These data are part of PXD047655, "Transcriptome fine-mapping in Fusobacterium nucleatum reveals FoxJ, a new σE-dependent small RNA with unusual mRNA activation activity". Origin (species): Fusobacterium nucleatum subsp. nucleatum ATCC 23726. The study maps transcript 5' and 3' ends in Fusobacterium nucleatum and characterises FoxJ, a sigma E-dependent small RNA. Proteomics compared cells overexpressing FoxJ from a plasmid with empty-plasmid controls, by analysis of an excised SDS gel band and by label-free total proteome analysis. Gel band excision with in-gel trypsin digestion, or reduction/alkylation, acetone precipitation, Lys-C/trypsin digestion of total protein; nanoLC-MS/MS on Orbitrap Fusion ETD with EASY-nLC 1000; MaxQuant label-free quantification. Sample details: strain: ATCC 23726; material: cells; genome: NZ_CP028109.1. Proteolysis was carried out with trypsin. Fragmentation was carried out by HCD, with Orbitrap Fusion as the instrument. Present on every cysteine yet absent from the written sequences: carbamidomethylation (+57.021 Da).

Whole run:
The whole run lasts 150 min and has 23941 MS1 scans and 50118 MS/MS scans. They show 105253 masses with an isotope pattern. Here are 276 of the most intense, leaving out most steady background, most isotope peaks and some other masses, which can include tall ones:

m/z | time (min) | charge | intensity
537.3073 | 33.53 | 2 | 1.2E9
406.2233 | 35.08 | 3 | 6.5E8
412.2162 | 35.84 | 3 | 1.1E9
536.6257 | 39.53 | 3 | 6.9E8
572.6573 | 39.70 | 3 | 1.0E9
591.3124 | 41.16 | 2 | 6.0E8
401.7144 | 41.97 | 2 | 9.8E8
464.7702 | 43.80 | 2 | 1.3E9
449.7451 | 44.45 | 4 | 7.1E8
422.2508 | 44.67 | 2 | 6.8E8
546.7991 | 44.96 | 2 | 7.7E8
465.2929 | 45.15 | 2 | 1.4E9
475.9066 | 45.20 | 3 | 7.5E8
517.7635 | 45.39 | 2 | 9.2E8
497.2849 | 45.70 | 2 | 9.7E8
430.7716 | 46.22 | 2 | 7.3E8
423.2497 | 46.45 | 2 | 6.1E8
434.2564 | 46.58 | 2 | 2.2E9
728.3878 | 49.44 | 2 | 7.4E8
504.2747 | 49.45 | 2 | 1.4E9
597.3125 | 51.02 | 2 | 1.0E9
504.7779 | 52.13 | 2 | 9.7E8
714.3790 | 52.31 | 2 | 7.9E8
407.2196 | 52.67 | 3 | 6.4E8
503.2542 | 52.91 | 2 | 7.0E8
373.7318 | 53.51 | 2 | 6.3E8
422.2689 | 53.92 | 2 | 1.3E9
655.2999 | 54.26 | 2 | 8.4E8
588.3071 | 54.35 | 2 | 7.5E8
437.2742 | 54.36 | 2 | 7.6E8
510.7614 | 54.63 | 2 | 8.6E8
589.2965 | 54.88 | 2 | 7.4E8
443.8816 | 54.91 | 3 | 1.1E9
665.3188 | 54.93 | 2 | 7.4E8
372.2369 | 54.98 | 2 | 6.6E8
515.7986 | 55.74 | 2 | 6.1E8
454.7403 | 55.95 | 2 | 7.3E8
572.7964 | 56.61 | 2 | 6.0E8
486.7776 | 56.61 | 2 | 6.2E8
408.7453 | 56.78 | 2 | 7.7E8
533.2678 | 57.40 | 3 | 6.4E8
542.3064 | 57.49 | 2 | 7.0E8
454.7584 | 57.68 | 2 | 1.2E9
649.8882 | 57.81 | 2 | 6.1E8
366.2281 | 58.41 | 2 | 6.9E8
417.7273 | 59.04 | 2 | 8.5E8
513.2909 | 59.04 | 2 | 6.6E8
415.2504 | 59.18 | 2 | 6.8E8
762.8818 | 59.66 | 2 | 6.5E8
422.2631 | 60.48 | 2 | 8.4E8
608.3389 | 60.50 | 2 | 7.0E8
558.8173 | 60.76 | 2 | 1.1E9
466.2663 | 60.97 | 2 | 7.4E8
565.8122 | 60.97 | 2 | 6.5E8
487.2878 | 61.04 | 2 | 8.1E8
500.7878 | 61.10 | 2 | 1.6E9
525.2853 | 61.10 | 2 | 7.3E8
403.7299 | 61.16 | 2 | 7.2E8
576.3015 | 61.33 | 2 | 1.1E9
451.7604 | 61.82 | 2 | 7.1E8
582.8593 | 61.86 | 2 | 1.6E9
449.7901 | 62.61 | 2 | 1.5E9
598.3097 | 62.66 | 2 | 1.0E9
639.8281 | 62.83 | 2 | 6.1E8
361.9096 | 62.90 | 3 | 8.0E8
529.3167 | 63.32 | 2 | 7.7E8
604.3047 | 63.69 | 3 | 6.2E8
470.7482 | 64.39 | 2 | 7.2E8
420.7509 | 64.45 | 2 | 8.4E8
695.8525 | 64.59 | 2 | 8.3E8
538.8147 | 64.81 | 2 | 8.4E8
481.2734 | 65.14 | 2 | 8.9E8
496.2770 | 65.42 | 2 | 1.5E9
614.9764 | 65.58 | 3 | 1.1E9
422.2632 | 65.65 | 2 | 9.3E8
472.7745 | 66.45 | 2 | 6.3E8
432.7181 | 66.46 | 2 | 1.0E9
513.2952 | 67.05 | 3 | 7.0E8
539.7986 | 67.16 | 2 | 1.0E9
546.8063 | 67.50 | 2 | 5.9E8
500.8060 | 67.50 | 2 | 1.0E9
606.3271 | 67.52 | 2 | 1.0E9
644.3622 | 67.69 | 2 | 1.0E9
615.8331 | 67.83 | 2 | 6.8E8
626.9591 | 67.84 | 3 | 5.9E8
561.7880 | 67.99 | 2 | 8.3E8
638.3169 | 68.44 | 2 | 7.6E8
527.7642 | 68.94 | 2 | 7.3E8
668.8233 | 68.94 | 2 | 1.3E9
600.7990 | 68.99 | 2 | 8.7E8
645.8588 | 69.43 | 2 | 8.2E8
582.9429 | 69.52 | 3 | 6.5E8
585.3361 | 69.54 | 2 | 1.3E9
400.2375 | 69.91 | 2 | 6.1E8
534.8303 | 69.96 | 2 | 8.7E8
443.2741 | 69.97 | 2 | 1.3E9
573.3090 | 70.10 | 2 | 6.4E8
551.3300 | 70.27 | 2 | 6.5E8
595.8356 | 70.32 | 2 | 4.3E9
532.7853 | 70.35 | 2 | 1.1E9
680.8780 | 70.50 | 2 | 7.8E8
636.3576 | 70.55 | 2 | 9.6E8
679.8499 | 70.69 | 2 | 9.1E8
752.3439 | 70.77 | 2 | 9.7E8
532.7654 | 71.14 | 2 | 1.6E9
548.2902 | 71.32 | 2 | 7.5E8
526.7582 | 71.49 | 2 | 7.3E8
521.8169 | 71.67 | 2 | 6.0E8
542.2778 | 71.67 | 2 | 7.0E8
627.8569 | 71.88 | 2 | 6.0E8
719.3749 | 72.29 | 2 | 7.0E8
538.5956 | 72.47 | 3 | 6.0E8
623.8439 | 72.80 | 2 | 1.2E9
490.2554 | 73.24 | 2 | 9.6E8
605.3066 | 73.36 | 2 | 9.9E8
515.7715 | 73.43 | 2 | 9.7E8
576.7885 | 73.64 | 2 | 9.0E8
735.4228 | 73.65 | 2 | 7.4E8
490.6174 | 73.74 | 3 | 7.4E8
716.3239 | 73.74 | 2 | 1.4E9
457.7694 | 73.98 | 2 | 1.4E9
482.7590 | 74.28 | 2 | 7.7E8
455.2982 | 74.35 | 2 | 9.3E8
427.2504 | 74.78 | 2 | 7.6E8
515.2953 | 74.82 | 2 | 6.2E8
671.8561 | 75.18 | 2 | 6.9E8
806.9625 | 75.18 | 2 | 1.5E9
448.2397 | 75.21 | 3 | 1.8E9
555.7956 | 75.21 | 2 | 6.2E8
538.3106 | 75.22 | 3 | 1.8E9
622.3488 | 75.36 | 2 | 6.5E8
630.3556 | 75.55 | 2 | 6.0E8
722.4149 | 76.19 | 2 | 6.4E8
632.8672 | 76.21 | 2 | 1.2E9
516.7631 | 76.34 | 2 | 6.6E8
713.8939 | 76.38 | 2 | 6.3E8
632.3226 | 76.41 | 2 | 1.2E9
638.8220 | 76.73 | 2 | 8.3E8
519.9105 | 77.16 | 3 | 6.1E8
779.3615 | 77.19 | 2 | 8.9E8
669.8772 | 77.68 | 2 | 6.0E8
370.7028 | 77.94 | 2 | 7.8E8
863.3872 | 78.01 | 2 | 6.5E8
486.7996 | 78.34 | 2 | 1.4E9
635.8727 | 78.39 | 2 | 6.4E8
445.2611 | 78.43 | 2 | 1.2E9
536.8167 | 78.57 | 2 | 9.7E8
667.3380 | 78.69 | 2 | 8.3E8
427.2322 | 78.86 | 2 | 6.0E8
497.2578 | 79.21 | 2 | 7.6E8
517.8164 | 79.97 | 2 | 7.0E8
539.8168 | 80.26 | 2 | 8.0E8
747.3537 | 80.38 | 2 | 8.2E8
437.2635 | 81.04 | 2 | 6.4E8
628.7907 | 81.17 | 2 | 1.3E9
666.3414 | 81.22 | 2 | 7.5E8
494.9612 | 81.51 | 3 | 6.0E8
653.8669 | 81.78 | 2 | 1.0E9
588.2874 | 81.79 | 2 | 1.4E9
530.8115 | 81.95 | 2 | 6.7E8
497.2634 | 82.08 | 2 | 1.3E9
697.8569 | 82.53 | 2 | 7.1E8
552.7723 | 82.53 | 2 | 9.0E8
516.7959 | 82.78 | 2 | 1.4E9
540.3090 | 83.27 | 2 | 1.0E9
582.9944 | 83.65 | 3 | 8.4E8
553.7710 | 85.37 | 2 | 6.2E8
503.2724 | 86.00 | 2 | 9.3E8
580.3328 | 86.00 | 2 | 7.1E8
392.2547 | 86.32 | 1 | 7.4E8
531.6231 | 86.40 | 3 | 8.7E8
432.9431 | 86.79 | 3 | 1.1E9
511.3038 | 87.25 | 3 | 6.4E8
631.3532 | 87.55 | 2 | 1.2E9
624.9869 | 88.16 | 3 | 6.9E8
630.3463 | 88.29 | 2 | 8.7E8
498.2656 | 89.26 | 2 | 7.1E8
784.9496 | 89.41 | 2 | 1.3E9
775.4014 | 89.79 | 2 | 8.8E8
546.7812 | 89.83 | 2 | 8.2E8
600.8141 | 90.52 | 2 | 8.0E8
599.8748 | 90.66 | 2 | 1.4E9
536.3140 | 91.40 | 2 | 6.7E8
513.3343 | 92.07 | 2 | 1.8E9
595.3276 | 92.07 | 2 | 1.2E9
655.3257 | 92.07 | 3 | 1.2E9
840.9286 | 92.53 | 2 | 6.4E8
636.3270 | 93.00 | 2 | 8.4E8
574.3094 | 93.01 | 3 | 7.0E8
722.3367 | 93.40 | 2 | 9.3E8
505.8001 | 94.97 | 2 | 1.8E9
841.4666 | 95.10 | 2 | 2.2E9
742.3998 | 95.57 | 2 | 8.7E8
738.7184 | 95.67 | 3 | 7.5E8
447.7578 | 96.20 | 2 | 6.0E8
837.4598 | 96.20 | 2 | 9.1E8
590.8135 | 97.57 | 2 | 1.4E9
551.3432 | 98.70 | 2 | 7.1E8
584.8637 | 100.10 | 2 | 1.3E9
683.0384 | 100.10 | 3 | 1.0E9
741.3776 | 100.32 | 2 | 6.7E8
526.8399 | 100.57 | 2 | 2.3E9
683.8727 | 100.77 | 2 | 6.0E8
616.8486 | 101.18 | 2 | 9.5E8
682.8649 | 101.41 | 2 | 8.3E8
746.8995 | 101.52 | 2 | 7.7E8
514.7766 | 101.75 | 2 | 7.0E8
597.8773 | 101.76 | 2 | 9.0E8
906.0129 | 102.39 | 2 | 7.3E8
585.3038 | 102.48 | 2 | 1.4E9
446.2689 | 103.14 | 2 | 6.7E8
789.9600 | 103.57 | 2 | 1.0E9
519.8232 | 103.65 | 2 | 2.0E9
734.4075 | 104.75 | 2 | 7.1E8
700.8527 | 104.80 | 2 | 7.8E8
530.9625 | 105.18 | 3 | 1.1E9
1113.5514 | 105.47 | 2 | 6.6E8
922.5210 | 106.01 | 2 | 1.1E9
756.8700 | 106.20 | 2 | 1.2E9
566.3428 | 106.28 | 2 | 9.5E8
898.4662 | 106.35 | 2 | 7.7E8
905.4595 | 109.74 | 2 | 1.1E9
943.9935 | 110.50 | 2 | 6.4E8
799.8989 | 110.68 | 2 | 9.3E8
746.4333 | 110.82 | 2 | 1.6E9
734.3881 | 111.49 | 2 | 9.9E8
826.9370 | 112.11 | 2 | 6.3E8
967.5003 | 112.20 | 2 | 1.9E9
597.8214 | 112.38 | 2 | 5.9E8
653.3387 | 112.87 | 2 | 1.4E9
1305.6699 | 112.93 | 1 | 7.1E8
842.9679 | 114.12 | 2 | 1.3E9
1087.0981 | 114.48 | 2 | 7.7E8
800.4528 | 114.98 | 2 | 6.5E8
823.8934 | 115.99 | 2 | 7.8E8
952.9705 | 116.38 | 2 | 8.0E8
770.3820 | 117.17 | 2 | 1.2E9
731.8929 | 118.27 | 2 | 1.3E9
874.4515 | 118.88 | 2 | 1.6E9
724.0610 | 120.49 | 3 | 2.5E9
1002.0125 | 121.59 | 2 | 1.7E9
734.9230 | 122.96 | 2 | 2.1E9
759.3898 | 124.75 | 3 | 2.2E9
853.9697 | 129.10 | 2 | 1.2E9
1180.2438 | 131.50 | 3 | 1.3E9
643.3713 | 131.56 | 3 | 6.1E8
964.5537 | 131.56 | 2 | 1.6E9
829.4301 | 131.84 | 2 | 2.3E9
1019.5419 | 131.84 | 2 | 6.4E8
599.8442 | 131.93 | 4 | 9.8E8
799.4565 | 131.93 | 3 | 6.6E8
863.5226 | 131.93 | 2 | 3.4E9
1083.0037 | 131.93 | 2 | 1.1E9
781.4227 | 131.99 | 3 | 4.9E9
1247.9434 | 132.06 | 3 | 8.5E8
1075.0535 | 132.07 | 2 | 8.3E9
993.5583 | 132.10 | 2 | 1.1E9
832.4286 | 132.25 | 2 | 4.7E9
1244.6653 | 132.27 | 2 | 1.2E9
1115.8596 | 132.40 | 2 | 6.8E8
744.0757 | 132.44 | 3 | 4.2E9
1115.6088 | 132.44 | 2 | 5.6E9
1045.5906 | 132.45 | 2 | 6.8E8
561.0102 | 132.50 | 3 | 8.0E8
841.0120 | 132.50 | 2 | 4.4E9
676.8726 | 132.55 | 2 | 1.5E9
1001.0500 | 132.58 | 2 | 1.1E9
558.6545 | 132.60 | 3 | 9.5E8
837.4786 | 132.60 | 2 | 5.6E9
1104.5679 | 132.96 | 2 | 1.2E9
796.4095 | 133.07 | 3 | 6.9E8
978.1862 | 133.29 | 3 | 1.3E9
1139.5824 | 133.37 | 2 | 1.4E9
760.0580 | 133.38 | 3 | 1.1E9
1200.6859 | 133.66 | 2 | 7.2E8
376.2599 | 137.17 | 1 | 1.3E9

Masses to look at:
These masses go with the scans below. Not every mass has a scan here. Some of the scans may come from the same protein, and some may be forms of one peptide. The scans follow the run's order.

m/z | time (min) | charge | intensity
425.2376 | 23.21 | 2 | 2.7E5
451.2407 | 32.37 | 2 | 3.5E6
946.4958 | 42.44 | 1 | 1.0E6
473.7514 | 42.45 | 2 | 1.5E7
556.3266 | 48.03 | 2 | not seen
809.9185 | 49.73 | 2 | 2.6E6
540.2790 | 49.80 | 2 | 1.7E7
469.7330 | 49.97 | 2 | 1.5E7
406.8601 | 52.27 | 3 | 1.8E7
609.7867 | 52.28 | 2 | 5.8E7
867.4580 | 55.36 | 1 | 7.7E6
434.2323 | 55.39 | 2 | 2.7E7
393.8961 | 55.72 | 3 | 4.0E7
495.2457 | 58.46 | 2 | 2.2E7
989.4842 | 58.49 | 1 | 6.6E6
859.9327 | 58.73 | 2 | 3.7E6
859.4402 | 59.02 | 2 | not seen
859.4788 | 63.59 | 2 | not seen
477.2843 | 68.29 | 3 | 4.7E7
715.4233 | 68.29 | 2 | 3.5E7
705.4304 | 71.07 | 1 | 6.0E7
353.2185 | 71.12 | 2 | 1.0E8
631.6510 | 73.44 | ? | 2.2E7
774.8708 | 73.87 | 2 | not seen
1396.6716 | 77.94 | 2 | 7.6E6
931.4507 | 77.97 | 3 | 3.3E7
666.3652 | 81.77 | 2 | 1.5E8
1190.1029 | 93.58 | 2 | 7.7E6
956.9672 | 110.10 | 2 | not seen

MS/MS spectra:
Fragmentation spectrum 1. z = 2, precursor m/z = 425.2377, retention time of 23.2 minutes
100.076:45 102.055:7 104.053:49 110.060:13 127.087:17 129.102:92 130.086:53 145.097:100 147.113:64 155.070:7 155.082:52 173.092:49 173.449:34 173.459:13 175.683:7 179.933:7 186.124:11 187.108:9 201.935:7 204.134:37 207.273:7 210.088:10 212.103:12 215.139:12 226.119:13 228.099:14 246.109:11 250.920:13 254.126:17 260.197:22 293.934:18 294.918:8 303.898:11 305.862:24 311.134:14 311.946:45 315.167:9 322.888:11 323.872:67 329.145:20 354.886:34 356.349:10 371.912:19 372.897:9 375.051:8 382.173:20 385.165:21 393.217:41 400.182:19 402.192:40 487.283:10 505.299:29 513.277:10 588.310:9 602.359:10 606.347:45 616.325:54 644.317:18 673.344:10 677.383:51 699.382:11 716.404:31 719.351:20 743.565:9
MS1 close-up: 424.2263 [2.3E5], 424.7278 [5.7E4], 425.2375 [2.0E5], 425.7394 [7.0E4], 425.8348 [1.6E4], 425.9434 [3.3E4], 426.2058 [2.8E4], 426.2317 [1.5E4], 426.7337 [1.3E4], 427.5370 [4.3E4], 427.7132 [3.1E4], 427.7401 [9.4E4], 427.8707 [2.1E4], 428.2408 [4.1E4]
Assigned peaks: {"147.113": "y1+", "260.197": "y2+", "505.299": "y5+", "606.347": "y6+", "677.383": "y7+", "173.092": "b2+", "129.102": "y1-H2O+", "130.086": "y1-NH3+", "487.283": "y5-H2O+", "155.082": "b2-H2O+", "226.119": "b3-H2O+", "145.097": "a2+", "228.099": "internal TGS-H2O", "246.109": "internal TGS"}
Rank 1: ATATGSTIK, high, 99%

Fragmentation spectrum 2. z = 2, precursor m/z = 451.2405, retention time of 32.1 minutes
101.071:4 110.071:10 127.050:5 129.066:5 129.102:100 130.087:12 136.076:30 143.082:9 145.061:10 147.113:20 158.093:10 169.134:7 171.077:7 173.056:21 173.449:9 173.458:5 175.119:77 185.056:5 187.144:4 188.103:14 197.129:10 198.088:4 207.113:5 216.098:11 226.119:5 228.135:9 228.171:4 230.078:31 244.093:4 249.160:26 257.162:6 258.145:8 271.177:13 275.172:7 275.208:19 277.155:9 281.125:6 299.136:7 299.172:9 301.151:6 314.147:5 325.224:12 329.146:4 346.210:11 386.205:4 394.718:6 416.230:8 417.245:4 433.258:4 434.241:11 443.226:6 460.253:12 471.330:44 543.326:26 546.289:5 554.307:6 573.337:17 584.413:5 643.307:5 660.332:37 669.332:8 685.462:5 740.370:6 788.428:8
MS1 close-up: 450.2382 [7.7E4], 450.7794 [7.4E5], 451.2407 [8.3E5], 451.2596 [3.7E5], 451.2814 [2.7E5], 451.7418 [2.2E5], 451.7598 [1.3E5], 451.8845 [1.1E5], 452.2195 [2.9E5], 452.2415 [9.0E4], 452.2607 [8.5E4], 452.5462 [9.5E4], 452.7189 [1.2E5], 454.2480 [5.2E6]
Assigned peaks: {"147.113": "y1+", "275.172": "y2+", "346.210": "y3+", "460.253": "y4+", "573.337": "y5+", "173.056": "b2+", "230.078": "b3+", "329.146": "b4+", "129.102": "y1-H2O+", "130.087": "y1-NH3+", "257.162": "y2-H2O+", "258.145": "y2-NH3+", "443.226": "y4-NH3+", "145.061": "a2+", "301.151": "a4+", "101.071": "immonium Q"}
Rank 1: DGGVINAQK, high, 99%

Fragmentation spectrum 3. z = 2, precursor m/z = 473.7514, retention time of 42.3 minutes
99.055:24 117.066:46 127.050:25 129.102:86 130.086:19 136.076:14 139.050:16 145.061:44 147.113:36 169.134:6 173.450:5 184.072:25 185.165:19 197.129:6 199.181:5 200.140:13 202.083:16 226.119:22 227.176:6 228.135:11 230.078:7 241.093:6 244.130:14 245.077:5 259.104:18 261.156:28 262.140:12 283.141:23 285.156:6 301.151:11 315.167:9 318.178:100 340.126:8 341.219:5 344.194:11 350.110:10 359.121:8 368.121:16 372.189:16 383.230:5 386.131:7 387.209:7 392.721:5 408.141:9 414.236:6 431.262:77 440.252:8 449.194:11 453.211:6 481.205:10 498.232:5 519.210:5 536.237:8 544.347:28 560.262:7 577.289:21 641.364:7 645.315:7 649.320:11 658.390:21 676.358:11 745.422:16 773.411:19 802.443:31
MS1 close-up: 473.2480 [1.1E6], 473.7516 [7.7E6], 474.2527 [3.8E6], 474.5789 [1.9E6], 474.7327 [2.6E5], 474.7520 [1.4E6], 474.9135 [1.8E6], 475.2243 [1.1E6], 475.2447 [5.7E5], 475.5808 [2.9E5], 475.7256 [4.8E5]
Assigned peaks: {"147.113": "y1+", "261.156": "y2+", "318.178": "y3+", "431.262": "y4+", "544.347": "y5+", "658.390": "y6+", "745.422": "y7+", "802.443": "y8+", "145.061": "b2+", "202.083": "b3+", "129.102": "y1-H2O+", "130.086": "y1-NH3+", "244.130": "y2-NH3+", "301.151": "y3-NH3+", "414.236": "y4-NH3+", "641.364": "y6-NH3+", "392.721": "y8-H2O++", "127.050": "b2-H2O+", "184.072": "b3-H2O+", "386.131": "b5-NH3+", "498.232": "b6-H2O+", "117.066": "a2+", "199.181": "internal LL-CO", "200.140": "internal NL-CO", "227.176": "internal LL", "228.135": "internal NL", "241.093": "internal GSN-H2O", "259.104": "internal GSN", "285.156": "internal LGN", "315.167": "internal SNL", "341.219": "internal NLL", "372.189": "internal GSNL"}
Rank 1: GSGSNLLGNK, high, 99%
Likely interfering peptide: KYEDLPVNCRK, 3+, precursor 474.58. Ions: b4+ 536.237, y4+ 577.289, b5+ 649.320, y5+ 676.358, y6+ 773.411

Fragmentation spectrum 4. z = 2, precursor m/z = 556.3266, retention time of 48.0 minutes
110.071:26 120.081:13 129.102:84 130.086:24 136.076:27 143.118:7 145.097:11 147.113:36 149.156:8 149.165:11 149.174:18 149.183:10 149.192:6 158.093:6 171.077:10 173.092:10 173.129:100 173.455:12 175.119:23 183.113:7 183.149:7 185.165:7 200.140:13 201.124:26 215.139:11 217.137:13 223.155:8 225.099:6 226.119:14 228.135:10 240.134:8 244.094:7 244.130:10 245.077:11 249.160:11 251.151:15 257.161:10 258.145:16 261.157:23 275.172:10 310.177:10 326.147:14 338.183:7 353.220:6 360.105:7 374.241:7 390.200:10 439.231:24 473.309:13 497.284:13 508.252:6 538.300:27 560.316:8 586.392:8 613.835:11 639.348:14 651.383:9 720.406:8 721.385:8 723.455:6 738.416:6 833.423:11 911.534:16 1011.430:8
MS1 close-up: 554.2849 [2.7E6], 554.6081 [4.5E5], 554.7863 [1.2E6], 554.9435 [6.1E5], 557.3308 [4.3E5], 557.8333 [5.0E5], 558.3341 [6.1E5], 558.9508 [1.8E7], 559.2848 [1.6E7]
Assigned peaks: {"147.113": "y1+", "261.157": "y2+", "374.241": "y3+", "473.309": "y4+", "586.392": "y5+", "723.455": "y6+", "911.534": "y8+", "201.124": "b2+", "639.348": "b6+", "738.416": "b7+", "129.102": "y1-H2O+", "130.086": "y1-NH3+", "244.130": "y2-NH3+", "183.113": "b2-H2O+", "508.252": "b5-H2O+", "720.406": "b7-H2O+", "173.129": "a2+", "326.147": "internal TSH", "338.183": "internal SHL", "439.231": "internal TSHL", "110.071": "immonium H"}
Rank 1: TVTSHLVINK, high, 99%

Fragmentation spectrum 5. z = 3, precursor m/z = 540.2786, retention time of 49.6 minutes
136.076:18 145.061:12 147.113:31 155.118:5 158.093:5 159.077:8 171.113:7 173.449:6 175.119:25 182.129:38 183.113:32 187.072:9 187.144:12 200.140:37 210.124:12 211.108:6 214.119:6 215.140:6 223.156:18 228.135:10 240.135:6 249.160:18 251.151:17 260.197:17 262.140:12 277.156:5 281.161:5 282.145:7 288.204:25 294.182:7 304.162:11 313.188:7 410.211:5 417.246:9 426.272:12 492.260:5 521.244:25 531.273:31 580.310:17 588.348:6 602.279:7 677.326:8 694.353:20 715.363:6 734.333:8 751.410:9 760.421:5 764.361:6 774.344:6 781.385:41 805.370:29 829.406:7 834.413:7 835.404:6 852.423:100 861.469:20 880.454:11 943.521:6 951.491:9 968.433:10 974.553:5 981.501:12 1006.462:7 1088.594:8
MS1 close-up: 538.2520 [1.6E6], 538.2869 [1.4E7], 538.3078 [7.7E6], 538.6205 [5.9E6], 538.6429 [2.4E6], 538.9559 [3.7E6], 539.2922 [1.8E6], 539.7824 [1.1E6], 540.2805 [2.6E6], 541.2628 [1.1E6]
Assigned peaks: {"147.113": "y1+", "260.197": "y2+", "760.421": "y6+", "861.469": "y7+", "974.553": "y8+", "1088.594": "y9+", "492.260": "y13+++", "145.061": "b2+"}
Rank 1: SGEGTVNITNEK(+14.02)DIK, very low, 30%; else SGEGTVNITNE(+14.02)KDIK, very low, 5%
The doubt is over which residue is modified.

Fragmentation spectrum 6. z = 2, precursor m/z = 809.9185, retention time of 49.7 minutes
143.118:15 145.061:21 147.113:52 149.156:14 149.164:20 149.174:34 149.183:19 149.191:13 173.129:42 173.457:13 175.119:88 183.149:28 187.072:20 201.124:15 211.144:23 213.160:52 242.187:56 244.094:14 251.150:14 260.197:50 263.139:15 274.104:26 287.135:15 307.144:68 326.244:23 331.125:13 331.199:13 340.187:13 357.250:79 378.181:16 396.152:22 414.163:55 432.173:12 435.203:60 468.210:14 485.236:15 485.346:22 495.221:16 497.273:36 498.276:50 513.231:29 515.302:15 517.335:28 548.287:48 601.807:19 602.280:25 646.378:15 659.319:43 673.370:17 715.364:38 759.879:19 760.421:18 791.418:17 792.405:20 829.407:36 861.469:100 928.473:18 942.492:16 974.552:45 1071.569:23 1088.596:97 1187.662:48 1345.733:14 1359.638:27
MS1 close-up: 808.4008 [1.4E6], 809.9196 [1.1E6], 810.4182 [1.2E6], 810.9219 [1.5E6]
Assigned peaks: {"147.113": "y1+", "260.197": "y2+", "517.335": "y4+", "646.378": "y5+", "760.421": "y6+", "861.469": "y7+", "974.552": "y8+", "1088.596": "y9+", "1187.662": "y10+", "1345.733": "y12+", "673.370": "y12++", "145.061": "b2+", "274.104": "b3+", "331.125": "b4+", "432.173": "b5+", "1359.638": "b13+", "242.187": "y2-H2O+", "1071.569": "y9-NH3+", "414.163": "b5-H2O+", "513.231": "b6-H2O+", "244.094": "internal GEG"}
Rank 1: SGEGTVNITNEK(+14.02)DIK, medium, 80%; else SGEGTVNITNEKD(+14.02)IK, very low, 10%
The doubt is over which residue is modified.

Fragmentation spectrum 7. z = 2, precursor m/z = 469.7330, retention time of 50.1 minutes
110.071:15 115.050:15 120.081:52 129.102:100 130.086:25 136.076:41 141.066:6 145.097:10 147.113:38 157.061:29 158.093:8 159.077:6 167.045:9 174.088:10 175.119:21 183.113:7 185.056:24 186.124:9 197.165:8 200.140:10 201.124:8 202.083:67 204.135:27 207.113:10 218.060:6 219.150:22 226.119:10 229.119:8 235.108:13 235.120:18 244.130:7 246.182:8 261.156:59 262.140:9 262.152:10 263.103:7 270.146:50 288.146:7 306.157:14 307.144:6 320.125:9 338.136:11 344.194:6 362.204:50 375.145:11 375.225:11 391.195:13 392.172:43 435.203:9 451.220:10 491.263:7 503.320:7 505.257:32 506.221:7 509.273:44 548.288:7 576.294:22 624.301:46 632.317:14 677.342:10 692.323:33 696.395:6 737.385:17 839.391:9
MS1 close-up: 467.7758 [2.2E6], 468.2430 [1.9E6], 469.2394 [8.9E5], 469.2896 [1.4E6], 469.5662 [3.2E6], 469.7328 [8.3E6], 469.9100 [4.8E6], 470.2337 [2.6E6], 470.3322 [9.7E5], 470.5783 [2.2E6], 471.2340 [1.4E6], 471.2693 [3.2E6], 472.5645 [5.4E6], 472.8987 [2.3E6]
Assigned peaks: {"147.113": "y1+", "204.135": "y2+", "261.156": "y3+", "362.204": "y4+", "509.273": "y5+", "624.301": "y6+", "737.385": "y7+", "202.083": "b2+", "129.102": "y1-H2O+", "130.086": "y1-NH3+", "186.124": "y2-H2O+", "244.130": "y3-NH3+", "344.194": "y4-H2O+", "491.263": "y5-H2O+", "185.056": "b2-NH3+", "174.088": "a2+", "120.081": "immonium F"}
Rank 1: SNIDFTGGK, high, 99%

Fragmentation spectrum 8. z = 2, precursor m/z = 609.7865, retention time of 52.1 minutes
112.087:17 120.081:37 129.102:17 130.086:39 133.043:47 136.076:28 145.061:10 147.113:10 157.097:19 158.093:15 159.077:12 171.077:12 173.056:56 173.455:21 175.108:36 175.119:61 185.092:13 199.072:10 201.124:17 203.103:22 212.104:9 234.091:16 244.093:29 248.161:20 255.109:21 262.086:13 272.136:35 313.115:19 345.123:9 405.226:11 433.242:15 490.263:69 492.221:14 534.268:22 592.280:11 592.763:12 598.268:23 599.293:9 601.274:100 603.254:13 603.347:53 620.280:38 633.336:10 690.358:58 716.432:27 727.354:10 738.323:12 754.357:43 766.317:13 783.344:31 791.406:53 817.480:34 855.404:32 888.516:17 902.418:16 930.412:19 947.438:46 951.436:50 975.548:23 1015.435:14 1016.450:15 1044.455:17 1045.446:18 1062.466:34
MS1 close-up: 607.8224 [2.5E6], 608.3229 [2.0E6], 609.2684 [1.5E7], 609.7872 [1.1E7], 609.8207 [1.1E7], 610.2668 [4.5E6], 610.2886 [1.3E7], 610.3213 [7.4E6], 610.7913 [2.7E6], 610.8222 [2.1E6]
Assigned peaks: {"175.119": "y1+", "599.293": "y4+", "727.354": "y5+", "947.438": "y7+", "1062.466": "y8+", "272.136": "b2+", "492.221": "b4+", "620.280": "b5+", "783.344": "b6+", "930.412": "b7+", "1044.455": "b8+", "158.093": "y1-NH3+", "1045.446": "y8-NH3+", "255.109": "b2-NH3+", "603.254": "b5-NH3+", "766.317": "b6-NH3+", "902.418": "a7+", "601.274": "p-NH3++", "112.087": "immonium R-NH3", "120.081": "immonium F", "136.076": "immonium Y"}
Rank 1: RDGYQYFNR, high, 99%
Likely interfering peptide: DGASATLIGGQTK, 2+, precursor 609.82. Ions: y1+ 147.113, b2+ 173.056, b3+ 244.093, y2+ 248.161, y4+ 433.242, y5+ 490.263, y6+ 603.347, y7+ 716.432, y8+ 817.480, y9+ 888.516, y10+ 975.548

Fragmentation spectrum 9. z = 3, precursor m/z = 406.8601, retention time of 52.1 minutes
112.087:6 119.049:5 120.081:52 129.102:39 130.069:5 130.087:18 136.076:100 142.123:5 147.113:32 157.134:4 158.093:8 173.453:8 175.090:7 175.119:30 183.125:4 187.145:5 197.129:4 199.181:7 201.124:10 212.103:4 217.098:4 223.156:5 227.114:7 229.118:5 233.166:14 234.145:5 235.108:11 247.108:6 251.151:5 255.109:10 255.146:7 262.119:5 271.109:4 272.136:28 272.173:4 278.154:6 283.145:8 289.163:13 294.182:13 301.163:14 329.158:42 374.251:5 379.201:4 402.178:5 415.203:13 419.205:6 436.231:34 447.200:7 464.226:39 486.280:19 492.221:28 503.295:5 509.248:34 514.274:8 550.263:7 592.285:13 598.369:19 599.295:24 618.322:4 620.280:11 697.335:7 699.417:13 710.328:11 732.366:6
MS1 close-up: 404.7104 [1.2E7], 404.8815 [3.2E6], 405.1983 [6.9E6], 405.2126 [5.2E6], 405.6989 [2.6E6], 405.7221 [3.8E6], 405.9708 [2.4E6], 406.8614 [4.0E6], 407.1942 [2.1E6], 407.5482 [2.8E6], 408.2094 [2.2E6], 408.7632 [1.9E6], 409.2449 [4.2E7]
The same neutral mass as scan 8, at another charge and at about the same time. The peaks in common include scan 8's b2+, b4+, b5+, y1+ and y4+.
Assigned peaks: {"175.119": "y1+", "289.163": "y2+", "436.231": "y3+", "599.295": "y4+", "272.136": "b2+", "329.158": "b3+", "492.221": "b4+", "620.280": "b5+", "158.093": "y1-NH3+", "419.205": "y3-NH3+", "710.328": "y5-NH3+", "255.109": "b2-NH3+", "301.163": "a3+", "464.226": "a4+", "592.285": "a5+", "262.119": "internal FN", "112.087": "immonium R-NH3", "120.081": "immonium F", "136.076": "immonium Y"}
Rank 1: RDGYQYFNR, high, 99%
Likely interfering peptide: IINFNDEARK, 3+, precursor 407.22. Ions: y1+ 147.113, y3+ 374.251, y4+ 503.295, y5+ 618.322, y6+ 732.366

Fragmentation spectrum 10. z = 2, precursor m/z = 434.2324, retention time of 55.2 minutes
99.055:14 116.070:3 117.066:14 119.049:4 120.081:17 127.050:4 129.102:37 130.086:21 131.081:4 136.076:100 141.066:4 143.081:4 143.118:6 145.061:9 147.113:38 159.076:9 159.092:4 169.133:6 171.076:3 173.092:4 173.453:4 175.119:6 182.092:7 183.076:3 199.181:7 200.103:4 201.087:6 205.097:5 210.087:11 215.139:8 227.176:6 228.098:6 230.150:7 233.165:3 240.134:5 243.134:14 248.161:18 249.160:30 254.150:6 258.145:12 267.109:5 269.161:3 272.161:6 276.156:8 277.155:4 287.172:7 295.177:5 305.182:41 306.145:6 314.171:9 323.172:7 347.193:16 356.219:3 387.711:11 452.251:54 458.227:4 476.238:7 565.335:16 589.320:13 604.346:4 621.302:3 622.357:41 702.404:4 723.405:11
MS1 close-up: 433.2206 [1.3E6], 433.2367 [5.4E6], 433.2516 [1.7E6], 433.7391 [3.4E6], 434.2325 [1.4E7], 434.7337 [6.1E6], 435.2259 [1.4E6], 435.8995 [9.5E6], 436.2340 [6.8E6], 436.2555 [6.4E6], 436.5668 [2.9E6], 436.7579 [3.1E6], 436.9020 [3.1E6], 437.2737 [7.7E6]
Assigned peaks: {"147.113": "y1+", "248.161": "y2+", "305.182": "y3+", "452.251": "y4+", "565.335": "y5+", "622.357": "y6+", "723.405": "y7+", "145.061": "b2+", "129.102": "y1-H2O+", "130.086": "y1-NH3+", "230.150": "y2-H2O+", "287.172": "y3-H2O+", "604.346": "y6-H2O+", "127.050": "b2-H2O+", "228.098": "b3-H2O+", "117.066": "a2+", "131.081": "internal TG-CO", "141.066": "internal TG-H2O", "159.076": "internal TG", "205.097": "internal FG", "254.150": "internal TGL-H2O", "272.161": "internal TGL", "306.145": "internal FGT", "120.081": "immonium F"}
Rank 1: GSTGLFGTK, high, 99%

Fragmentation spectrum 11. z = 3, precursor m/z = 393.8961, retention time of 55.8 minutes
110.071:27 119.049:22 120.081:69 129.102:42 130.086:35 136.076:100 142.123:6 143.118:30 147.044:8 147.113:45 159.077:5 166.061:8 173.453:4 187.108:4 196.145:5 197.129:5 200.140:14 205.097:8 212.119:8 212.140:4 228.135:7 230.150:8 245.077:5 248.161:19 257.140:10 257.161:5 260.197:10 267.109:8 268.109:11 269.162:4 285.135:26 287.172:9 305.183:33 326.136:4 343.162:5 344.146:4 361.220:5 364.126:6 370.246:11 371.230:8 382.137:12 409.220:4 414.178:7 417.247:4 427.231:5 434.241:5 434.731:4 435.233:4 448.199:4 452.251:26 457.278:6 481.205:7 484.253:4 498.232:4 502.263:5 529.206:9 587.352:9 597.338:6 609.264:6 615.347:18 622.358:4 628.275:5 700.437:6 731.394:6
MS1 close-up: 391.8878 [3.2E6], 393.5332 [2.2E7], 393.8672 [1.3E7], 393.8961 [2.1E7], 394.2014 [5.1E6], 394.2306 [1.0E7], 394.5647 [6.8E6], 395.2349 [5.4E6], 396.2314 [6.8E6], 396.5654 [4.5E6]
Against scan 10, this peptide measures about 312.22 Da heavier. The peaks in common include that scan's y1+, y2+, y3+, y4+ and y6+. Shifted by that mass: that scan's b2+ to 457.278 (b5+ here).
Assigned peaks: {"147.113": "y1+", "248.161": "y2+", "305.183": "y3+", "452.251": "y4+", "622.358": "y6+", "370.246": "b4+", "457.278": "b5+", "615.347": "b7+", "129.102": "y1-H2O+", "130.086": "y1-NH3+", "230.150": "y2-H2O+", "287.172": "y3-H2O+", "434.241": "y4-H2O+", "597.338": "b7-H2O+", "143.118": "a2+", "587.352": "a7+", "257.161": "internal GK(+14.02)G", "120.081": "immonium F"}
Rank 1: LGK(+14.02)GSTGLFGTK, medium, 75%

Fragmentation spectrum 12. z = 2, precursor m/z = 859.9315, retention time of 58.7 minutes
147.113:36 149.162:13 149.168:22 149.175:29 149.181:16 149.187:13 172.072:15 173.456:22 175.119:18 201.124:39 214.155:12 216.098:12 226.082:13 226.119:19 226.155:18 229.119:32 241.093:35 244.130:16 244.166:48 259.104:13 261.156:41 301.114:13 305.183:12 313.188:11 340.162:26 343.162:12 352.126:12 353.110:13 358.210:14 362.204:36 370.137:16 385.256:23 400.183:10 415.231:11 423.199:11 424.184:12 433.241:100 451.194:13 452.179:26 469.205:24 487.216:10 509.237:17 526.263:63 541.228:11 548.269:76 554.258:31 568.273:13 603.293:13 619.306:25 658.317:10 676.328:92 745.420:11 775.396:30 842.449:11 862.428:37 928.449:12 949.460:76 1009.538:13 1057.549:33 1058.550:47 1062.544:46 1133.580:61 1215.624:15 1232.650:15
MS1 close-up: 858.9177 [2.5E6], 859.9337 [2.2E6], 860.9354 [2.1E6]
Assigned peaks: {"147.113": "y1+", "261.156": "y2+", "362.204": "y3+", "433.241": "y4+", "548.269": "y5+", "619.306": "y6+", "676.328": "y7+", "775.396": "y8+", "862.428": "y9+", "949.460": "y10+", "1062.544": "y11+", "1133.580": "y12+", "1232.650": "y13+", "229.119": "b2+", "343.162": "b3+", "400.183": "b4+", "487.216": "b5+", "244.130": "y2-NH3+", "415.231": "y4-H2O+", "658.317": "y7-H2O+", "423.199": "y9-NH3++", "1215.624": "y13-NH3+", "469.205": "b5-H2O+", "568.273": "b6-H2O+", "201.124": "a2+", "172.072": "internal NG", "216.098": "internal TN", "241.093": "internal NGS-H2O", "259.104": "internal NGS", "301.114": "internal ENG"}
Rank 1: VENGSVALSSVGAN(+0.98)ATNK, high, 99%

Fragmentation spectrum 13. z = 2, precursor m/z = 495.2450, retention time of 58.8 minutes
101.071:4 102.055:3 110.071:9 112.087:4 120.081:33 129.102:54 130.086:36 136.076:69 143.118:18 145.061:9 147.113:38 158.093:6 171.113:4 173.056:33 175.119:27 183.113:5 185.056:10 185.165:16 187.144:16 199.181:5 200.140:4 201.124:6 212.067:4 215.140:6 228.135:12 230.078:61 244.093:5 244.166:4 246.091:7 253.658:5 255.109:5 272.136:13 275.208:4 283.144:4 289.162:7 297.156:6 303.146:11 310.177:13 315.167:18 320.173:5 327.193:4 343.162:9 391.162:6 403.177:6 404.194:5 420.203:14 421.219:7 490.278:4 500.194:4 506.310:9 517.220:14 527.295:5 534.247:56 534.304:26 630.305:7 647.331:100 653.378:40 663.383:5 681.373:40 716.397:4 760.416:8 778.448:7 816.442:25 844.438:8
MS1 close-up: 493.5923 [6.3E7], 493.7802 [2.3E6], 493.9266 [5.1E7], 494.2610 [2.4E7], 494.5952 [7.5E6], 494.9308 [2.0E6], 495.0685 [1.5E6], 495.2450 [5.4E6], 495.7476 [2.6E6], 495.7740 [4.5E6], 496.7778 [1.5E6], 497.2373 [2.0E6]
Assigned peaks: {"175.119": "y1+", "289.162": "y2+", "420.203": "y3+", "534.247": "y4+", "647.331": "y5+", "760.416": "y6+", "173.056": "b2+", "230.078": "b3+", "343.162": "b4+", "158.093": "y1-NH3+", "272.136": "y2-NH3+", "403.177": "y3-NH3+", "517.220": "y4-NH3+", "630.305": "y5-NH3+", "212.067": "b3-H2O+", "145.061": "a2+", "315.167": "a4+", "228.135": "internal GGI", "112.087": "immonium R-NH3"}
Rank 1: DGGIINMNR, high, 99%
Likely interfering peptide: YRTLFYK, 2+, precursor 495.78. Ions: y1+ 147.113, y2+ 310.177, b2+ 320.173, b3+ 421.219, b4+ 534.304, b5+ 681.373, b6+ 844.438

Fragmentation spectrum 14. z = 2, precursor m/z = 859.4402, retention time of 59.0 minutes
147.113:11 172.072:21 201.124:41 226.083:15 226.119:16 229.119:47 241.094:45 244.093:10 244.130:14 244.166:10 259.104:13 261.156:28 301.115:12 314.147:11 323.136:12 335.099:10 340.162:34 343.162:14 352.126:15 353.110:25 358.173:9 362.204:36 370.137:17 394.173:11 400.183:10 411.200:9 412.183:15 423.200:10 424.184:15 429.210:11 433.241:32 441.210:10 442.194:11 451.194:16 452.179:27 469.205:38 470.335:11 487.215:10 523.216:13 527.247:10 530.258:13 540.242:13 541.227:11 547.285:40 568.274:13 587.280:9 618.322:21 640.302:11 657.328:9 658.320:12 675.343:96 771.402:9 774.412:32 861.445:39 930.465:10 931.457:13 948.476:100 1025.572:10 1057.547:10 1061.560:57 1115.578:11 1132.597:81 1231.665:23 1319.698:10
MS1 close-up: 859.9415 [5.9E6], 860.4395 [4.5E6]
Against scan 12, this peptide measures about 0.98 Da lighter. Shared peaks include that scan's b2+, b3+, b4+, b5+, y1+, y2+, y3+ and y4+. Moved by the same mass: scan 12's y5+ to 547.285, y6+ to 618.322, y7+ to 675.343, y8+ to 774.412, y9+ to 861.445.
Assigned peaks: {"147.113": "y1+", "261.156": "y2+", "362.204": "y3+", "433.241": "y4+", "547.285": "y5+", "618.322": "y6+", "675.343": "y7+", "774.412": "y8+", "861.445": "y9+", "948.476": "y10+", "1061.560": "y11+", "1132.597": "y12+", "1231.665": "y13+", "229.119": "b2+", "343.162": "b3+", "400.183": "b4+", "487.215": "b5+", "657.328": "b7+", "244.130": "y2-NH3+", "530.258": "y5-NH3+", "658.320": "y7-NH3+", "930.465": "y10-H2O+", "931.457": "y10-NH3+", "1115.578": "y12-NH3+", "469.205": "b5-H2O+", "568.274": "b6-H2O+", "201.124": "a2+", "172.072": "internal NG", "226.083": "internal EN-H2O", "241.094": "internal NGS-H2O", "244.093": "internal EN", "259.104": "internal NGS", "301.115": "internal ENG", "314.147": "internal GANA", "358.173": "internal NGSV"}
Rank 1: VENGSVALSSVGANATNK, high, 99%

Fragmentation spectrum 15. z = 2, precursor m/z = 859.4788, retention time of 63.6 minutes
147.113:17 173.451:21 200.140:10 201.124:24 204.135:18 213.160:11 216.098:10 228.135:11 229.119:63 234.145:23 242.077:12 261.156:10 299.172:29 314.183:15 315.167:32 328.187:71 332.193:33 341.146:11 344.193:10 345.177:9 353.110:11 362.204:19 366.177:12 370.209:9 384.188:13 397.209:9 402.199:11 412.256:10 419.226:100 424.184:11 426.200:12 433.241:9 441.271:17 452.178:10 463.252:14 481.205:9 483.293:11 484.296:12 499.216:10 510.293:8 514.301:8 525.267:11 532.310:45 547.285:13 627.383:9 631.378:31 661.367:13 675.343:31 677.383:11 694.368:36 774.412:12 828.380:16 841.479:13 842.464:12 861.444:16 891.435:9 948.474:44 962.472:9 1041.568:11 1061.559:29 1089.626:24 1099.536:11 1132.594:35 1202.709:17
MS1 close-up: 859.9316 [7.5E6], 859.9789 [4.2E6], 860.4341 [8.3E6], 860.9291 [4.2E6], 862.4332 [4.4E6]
Assigned peaks: {"147.113": "y1+", "234.145": "y2+", "362.204": "y3+", "463.252": "y4+", "677.383": "y6+", "1089.626": "y10+", "1202.709": "y11+", "1041.568": "b11+", "344.193": "y3-H2O+", "345.177": "y3-NH3+", "499.216": "b6-NH3+"}
Rank 1: GSGSNLLGNK(+14.02)VTLTQSK, very low, 35%

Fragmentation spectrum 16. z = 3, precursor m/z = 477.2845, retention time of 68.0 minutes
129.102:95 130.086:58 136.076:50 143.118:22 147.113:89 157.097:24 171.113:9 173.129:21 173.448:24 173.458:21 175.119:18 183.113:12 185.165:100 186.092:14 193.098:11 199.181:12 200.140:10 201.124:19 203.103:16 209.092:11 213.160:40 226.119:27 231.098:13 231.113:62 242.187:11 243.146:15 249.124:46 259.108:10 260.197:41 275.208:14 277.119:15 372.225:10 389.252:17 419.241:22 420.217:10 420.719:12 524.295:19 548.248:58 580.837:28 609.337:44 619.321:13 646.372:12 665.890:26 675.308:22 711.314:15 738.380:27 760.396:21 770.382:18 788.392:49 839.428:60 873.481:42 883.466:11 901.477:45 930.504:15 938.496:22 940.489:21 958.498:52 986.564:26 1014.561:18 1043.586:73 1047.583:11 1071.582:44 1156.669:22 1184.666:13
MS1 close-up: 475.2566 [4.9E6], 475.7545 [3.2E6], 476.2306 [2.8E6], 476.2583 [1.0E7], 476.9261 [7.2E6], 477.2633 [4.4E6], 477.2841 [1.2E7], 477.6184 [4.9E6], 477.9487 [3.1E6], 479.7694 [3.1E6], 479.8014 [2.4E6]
Assigned peaks: {"147.113": "y1+", "260.197": "y2+", "1047.583": "y10+", "524.295": "y10++", "580.837": "y11++", "665.890": "y13++", "157.097": "b2+", "130.086": "y1-NH3+", "129.102": "a2+", "242.187": "a3+"}
Rank 1: VGILADRGTSSIIK, fairly high, 90%
Likely interfering peptide: EFVIVTEGYNKK, 3+, precursor 476.26. Ions: y2+ 275.208, b2+ 277.119, y3+ 389.252, y5+ 609.337, y6+ 738.380, y7+ 839.428, y8+ 938.496

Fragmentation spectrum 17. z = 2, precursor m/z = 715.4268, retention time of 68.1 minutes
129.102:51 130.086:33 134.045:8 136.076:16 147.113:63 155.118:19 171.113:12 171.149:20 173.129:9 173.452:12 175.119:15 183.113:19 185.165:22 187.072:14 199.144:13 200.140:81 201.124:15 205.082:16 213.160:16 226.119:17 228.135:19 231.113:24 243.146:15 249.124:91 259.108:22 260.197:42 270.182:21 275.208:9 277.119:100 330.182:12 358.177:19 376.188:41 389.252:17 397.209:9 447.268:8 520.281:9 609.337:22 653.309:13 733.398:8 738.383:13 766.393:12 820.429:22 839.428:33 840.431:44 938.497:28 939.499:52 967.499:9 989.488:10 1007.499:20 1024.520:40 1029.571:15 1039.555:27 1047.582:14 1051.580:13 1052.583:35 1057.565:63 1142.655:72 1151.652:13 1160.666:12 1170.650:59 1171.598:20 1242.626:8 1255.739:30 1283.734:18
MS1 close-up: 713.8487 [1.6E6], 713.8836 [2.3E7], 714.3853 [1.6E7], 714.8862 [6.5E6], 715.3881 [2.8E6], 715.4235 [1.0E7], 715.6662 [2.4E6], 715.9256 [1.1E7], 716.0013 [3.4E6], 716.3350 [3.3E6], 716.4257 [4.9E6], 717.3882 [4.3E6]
Same neutral mass as scan 16, at another charge and at about the same time. The peaks in common include scan 16's y1+, y2+ and y10+.
Assigned peaks: {"147.113": "y1+", "260.197": "y2+", "1047.582": "y10+", "1160.666": "y11+", "270.182": "b3+", "1057.565": "b11+", "1170.650": "b12+", "1283.734": "b13+", "130.086": "y1-NH3+", "1029.571": "y10-H2O+", "1142.655": "y11-H2O+", "1255.739": "y12-H2O+", "1039.555": "b11-H2O+", "520.281": "b11-H2O++", "129.102": "a2+"}
Rank 1: VGILADRGTSSIIK, fairly high, 90%
Likely interfering peptide: EFVIVTEGYNKK, 2+, precursor 713.88. Ions: y2+ 275.208, b2+ 277.119, b3+ 376.188, y3+ 389.252, y5+ 609.337, y6+ 738.383, y7+ 839.428, y8+ 938.497, y9+ 1051.580

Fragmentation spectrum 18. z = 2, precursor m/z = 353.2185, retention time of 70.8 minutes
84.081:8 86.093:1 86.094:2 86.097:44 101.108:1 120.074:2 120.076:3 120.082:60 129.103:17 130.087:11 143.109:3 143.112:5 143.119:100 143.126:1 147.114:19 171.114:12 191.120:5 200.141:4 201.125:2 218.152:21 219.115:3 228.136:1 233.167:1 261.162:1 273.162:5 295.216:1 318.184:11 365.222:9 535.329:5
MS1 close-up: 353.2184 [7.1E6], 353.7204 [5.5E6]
Assigned peaks: {"147.114": "y1+", "218.152": "y2+", "365.222": "y3+", "535.329": "y5+", "171.114": "b2+", "228.136": "b3+", "129.103": "y1-H2O+", "130.087": "y1-NH3+", "201.125": "y2-NH3+", "143.119": "a2+", "200.141": "a3+", "191.120": "internal FA-CO", "219.115": "internal FA", "233.167": "internal LF-CO", "261.162": "internal LF", "318.184": "internal GLF", "84.081": "immonium K-NH3", "86.097": "immonium L/I", "101.108": "immonium K", "120.082": "immonium F"}
Rank 1: GIGLFAK, high, 99%

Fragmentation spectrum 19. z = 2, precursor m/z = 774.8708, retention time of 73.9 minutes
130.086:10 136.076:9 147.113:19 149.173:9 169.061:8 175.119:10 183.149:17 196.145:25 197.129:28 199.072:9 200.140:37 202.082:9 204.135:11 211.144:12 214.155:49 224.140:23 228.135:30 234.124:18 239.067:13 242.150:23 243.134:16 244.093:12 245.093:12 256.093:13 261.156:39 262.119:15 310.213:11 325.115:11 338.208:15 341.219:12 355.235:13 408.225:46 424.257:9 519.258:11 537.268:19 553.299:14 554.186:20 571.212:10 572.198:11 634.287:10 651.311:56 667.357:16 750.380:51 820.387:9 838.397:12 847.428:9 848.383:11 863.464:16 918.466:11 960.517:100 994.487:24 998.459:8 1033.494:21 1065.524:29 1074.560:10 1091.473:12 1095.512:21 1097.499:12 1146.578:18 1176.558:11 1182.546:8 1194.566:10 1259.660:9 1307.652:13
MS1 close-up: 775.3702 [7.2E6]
Assigned peaks: {"147.113": "y1+", "204.135": "y2+", "261.156": "y3+", "408.225": "y4+", "537.268": "y5+", "651.311": "y6+", "750.380": "y7+", "863.464": "y8+", "960.517": "y9+", "1074.560": "y10+", "130.086": "y1-NH3+", "519.258": "y5-H2O+", "634.287": "y6-NH3+", "169.061": "b2-H2O+", "256.093": "b3-H2O+", "571.212": "b6-H2O+", "572.198": "b6-NH3+", "262.119": "internal FGG", "310.213": "internal PIV", "424.257": "internal NPIV", "553.299": "internal PIVNE"}
Rank 1: EGSSNNPIVNEFGGK, high, 99%

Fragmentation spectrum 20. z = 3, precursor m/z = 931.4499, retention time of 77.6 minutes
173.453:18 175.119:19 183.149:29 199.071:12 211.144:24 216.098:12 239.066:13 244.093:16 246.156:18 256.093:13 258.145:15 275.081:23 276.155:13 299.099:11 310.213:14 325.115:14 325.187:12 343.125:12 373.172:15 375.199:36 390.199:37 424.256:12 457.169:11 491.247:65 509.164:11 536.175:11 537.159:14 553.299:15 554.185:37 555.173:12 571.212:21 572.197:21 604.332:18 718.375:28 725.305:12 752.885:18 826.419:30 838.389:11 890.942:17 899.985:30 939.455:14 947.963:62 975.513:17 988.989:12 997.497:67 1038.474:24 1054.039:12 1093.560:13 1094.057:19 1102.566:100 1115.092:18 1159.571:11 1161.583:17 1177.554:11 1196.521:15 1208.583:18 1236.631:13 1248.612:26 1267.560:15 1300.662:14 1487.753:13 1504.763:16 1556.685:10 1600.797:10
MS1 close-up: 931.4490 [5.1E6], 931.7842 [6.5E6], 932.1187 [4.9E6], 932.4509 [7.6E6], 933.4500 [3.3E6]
Assigned peaks: {"276.155": "y2+", "390.199": "y3+", "491.247": "y4+", "604.332": "y5+", "718.375": "y6+", "975.513": "y9+", "1161.583": "y11+", "1248.612": "y12+", "1504.763": "y15+", "752.885": "y15++", "826.419": "y16++", "890.942": "y17++", "947.963": "y18++", "997.497": "y19++", "1054.039": "y20++", "1102.566": "y21++", "258.145": "y2-H2O+", "373.172": "y3-NH3+", "939.455": "y18-NH3++", "988.989": "y19-NH3++", "1093.560": "y21-H2O++", "1094.057": "y21-NH3++", "256.093": "b3-H2O+", "343.125": "b4-H2O+", "457.169": "b5-H2O+", "571.212": "b6-H2O+", "572.197": "b6-NH3+", "183.149": "internal PI-CO", "211.144": "internal PI", "216.098": "internal TN", "244.093": "internal NE", "310.213": "internal PIV", "325.187": "internal NPI", "424.256": "internal NPIV", "553.299": "internal PIVNE"}
Rank 1: EGSSNNPIVNEFGGK(+14.02)SGEGTVNITNEK, fairly high, 85%

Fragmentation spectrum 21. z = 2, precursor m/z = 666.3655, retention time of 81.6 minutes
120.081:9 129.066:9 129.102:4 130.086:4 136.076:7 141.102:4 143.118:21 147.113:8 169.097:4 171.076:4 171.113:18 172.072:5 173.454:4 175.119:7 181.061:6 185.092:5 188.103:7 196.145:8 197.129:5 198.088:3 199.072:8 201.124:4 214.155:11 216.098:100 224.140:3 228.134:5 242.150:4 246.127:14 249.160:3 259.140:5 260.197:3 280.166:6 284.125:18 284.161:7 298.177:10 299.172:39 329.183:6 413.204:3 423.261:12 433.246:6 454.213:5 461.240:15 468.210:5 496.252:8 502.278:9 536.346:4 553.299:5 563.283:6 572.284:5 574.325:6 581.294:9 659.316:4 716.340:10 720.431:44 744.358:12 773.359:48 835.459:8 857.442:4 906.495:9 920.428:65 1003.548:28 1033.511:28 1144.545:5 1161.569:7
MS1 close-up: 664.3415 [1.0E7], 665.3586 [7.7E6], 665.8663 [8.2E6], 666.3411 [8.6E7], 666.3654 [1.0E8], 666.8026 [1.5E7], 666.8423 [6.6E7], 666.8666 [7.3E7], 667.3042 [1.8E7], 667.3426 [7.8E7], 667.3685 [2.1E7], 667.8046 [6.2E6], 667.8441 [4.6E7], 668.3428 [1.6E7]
Assigned peaks: {"147.113": "y1+", "260.197": "y2+", "423.261": "y3+", "536.346": "y4+", "720.431": "y6+", "835.459": "y7+", "906.495": "y8+", "1003.548": "y9+", "502.278": "y9++", "216.098": "b2+", "329.183": "b3+", "129.102": "y1-H2O+", "130.086": "y1-NH3+", "198.088": "b2-H2O+", "199.072": "b2-NH3+", "188.103": "a2+", "280.166": "internal PSI-H2O", "284.125": "internal PAD", "298.177": "internal PSI", "413.204": "internal DPSI", "461.240": "internal PSIY", "468.210": "internal PADPS", "574.325": "internal PSIYI", "581.294": "internal PADPSI", "136.076": "immonium Y"}
Rank 1: TNLPADPSIYIK, high, 99%

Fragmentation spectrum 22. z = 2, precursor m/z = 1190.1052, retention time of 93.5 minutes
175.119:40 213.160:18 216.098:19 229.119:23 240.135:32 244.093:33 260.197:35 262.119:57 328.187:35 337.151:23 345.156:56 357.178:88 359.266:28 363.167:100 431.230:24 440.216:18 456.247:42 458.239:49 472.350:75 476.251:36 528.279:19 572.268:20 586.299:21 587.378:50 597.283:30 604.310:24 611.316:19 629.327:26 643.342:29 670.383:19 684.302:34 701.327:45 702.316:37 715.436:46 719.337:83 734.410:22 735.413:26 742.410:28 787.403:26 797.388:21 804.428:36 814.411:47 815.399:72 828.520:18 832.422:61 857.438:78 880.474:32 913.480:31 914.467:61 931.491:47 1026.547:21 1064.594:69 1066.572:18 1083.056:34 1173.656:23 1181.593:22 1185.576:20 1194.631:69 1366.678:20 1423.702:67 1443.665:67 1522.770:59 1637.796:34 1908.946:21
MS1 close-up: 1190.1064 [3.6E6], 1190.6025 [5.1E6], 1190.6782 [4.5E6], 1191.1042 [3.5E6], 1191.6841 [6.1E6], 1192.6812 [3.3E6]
Assigned peaks: no assignments
Rank 1: unknown

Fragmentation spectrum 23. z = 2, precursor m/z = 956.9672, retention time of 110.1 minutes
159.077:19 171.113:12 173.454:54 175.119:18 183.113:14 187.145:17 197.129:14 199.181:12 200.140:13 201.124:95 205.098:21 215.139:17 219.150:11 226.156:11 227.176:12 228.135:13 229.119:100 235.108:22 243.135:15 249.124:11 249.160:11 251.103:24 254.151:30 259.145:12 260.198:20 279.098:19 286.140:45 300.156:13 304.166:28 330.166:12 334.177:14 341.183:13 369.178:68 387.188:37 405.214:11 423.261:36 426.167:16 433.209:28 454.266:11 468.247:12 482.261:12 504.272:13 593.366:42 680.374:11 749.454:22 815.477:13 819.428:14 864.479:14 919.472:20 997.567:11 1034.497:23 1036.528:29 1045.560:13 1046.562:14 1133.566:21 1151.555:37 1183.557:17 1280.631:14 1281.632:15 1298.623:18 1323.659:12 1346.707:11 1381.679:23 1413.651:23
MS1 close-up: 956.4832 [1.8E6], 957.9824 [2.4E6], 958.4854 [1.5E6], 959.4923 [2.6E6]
Assigned peaks: {"260.198": "y2+", "423.261": "y3+", "593.366": "y5+", "749.454": "y7+", "864.479": "y8+", "1036.528": "y10+", "1151.555": "y11+", "1298.623": "y12+", "1413.651": "y13+", "229.119": "b2+", "286.140": "b3+", "387.188": "b4+", "1280.631": "y12-H2O+", "369.178": "b4-H2O+", "482.261": "b5-H2O+", "201.124": "a2+", "159.077": "internal GT", "171.113": "internal LG", "187.145": "internal TI-CO", "197.129": "internal TI-H2O", "215.139": "internal TI", "330.166": "internal TID", "334.177": "internal GIY", "1281.632": "y12-H2O+ isotope"}
Rank 1: DLGTIDFN(+0.98)GDDGVGIYLK, high, 99%

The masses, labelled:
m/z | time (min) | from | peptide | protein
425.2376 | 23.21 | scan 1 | ATATGSTIK | Outer membrane autotransporter barrel domain protein (D5REK4)
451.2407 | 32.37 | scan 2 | DGGVINAQK | Outer membrane autotransporter barrel domain protein (D5REK4)
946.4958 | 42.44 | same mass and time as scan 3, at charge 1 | GSGSNLLGNK | Outer membrane autotransporter barrel domain protein (D5REK4)
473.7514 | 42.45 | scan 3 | GSGSNLLGNK | Outer membrane autotransporter barrel domain protein (D5REK4)
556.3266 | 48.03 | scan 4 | TVTSHLVINK | Outer membrane autotransporter barrel domain protein (D5REK4)
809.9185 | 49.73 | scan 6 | SGEGTVNITNEK(+14.02)DIK (site uncertain) | Outer membrane autotransporter barrel domain protein (D5REK4)
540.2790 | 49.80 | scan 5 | SGEGTVNITNEK(+14.02)DIK (only a guess) | Outer membrane autotransporter barrel domain protein (D5REK4), if the peptide is right
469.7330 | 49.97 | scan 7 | SNIDFTGGK | Outer membrane autotransporter barrel domain protein (D5REK4)
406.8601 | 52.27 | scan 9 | RDGYQYFNR | Outer membrane autotransporter barrel domain protein (D5REK4)
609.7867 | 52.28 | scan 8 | RDGYQYFNR | Outer membrane autotransporter barrel domain protein (D5REK4)
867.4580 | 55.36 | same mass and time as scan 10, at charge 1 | GSTGLFGTK | Outer membrane autotransporter barrel domain protein (D5REK4)
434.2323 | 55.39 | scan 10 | GSTGLFGTK | Outer membrane autotransporter barrel domain protein (D5REK4)
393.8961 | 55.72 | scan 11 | LGK(+14.02)GSTGLFGTK (uncertain) | Outer membrane autotransporter barrel domain protein (D5REK4), if the peptide is right
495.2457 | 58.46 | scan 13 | DGGIINMNR | Outer membrane autotransporter barrel domain protein (D5REK4)
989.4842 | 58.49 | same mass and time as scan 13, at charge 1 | DGGIINMNR | Outer membrane autotransporter barrel domain protein (D5REK4)
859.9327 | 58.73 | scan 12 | VENGSVALSSVGAN(+0.98)ATNK | Outer membrane autotransporter barrel domain protein (D5REK4)
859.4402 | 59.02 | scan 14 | VENGSVALSSVGANATNK | Outer membrane autotransporter barrel domain protein (D5REK4)
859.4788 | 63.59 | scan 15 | GSGSNLLGNK(+14.02)VTLTQSK (only a guess) | Outer membrane autotransporter barrel domain protein (D5REK4), if the peptide is right
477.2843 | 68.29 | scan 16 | VGILADRGTSSIIK | Outer membrane autotransporter barrel domain protein (D5REK4)
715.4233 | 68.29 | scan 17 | VGILADRGTSSIIK | Outer membrane autotransporter barrel domain protein (D5REK4)
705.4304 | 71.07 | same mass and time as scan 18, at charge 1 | GIGLFAK | Outer membrane autotransporter barrel domain protein (D5REK4)
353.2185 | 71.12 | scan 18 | GIGLFAK | Outer membrane autotransporter barrel domain protein (D5REK4)
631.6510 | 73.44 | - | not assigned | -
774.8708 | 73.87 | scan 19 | EGSSNNPIVNEFGGK | Outer membrane autotransporter barrel domain protein (D5REK4)
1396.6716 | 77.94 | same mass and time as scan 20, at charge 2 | EGSSNNPIVNEFGGK(+14.02)SGEGTVNITNEK | Outer membrane autotransporter barrel domain protein (D5REK4)
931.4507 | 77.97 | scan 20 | EGSSNNPIVNEFGGK(+14.02)SGEGTVNITNEK | Outer membrane autotransporter barrel domain protein (D5REK4)
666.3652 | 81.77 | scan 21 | TNLPADPSIYIK | Outer membrane autotransporter barrel domain protein (D5REK4)
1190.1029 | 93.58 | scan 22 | not assigned | -
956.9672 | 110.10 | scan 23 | DLGTIDFN(+0.98)GDDGVGIYLK | Outer membrane autotransporter barrel domain protein (D5REK4)

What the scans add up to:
- Scans 1, 2, 3, 4, 6, 7, 8, 9, 10, 12, 13, 14, 16, 17, 18, 19, 20, 21 and 23: 16 peptides of Outer membrane autotransporter barrel domain protein (HMPREF0397_1639, D5REK4). These scans cover residues 761-781, 787-802, 807-833, 970-978, 986-994, 1112-1141, 1160-1169, 1221-1248, 1261-1274 and 1333-1341 of its 3461 residues. Scans 5, 11 and 15 may belong here too.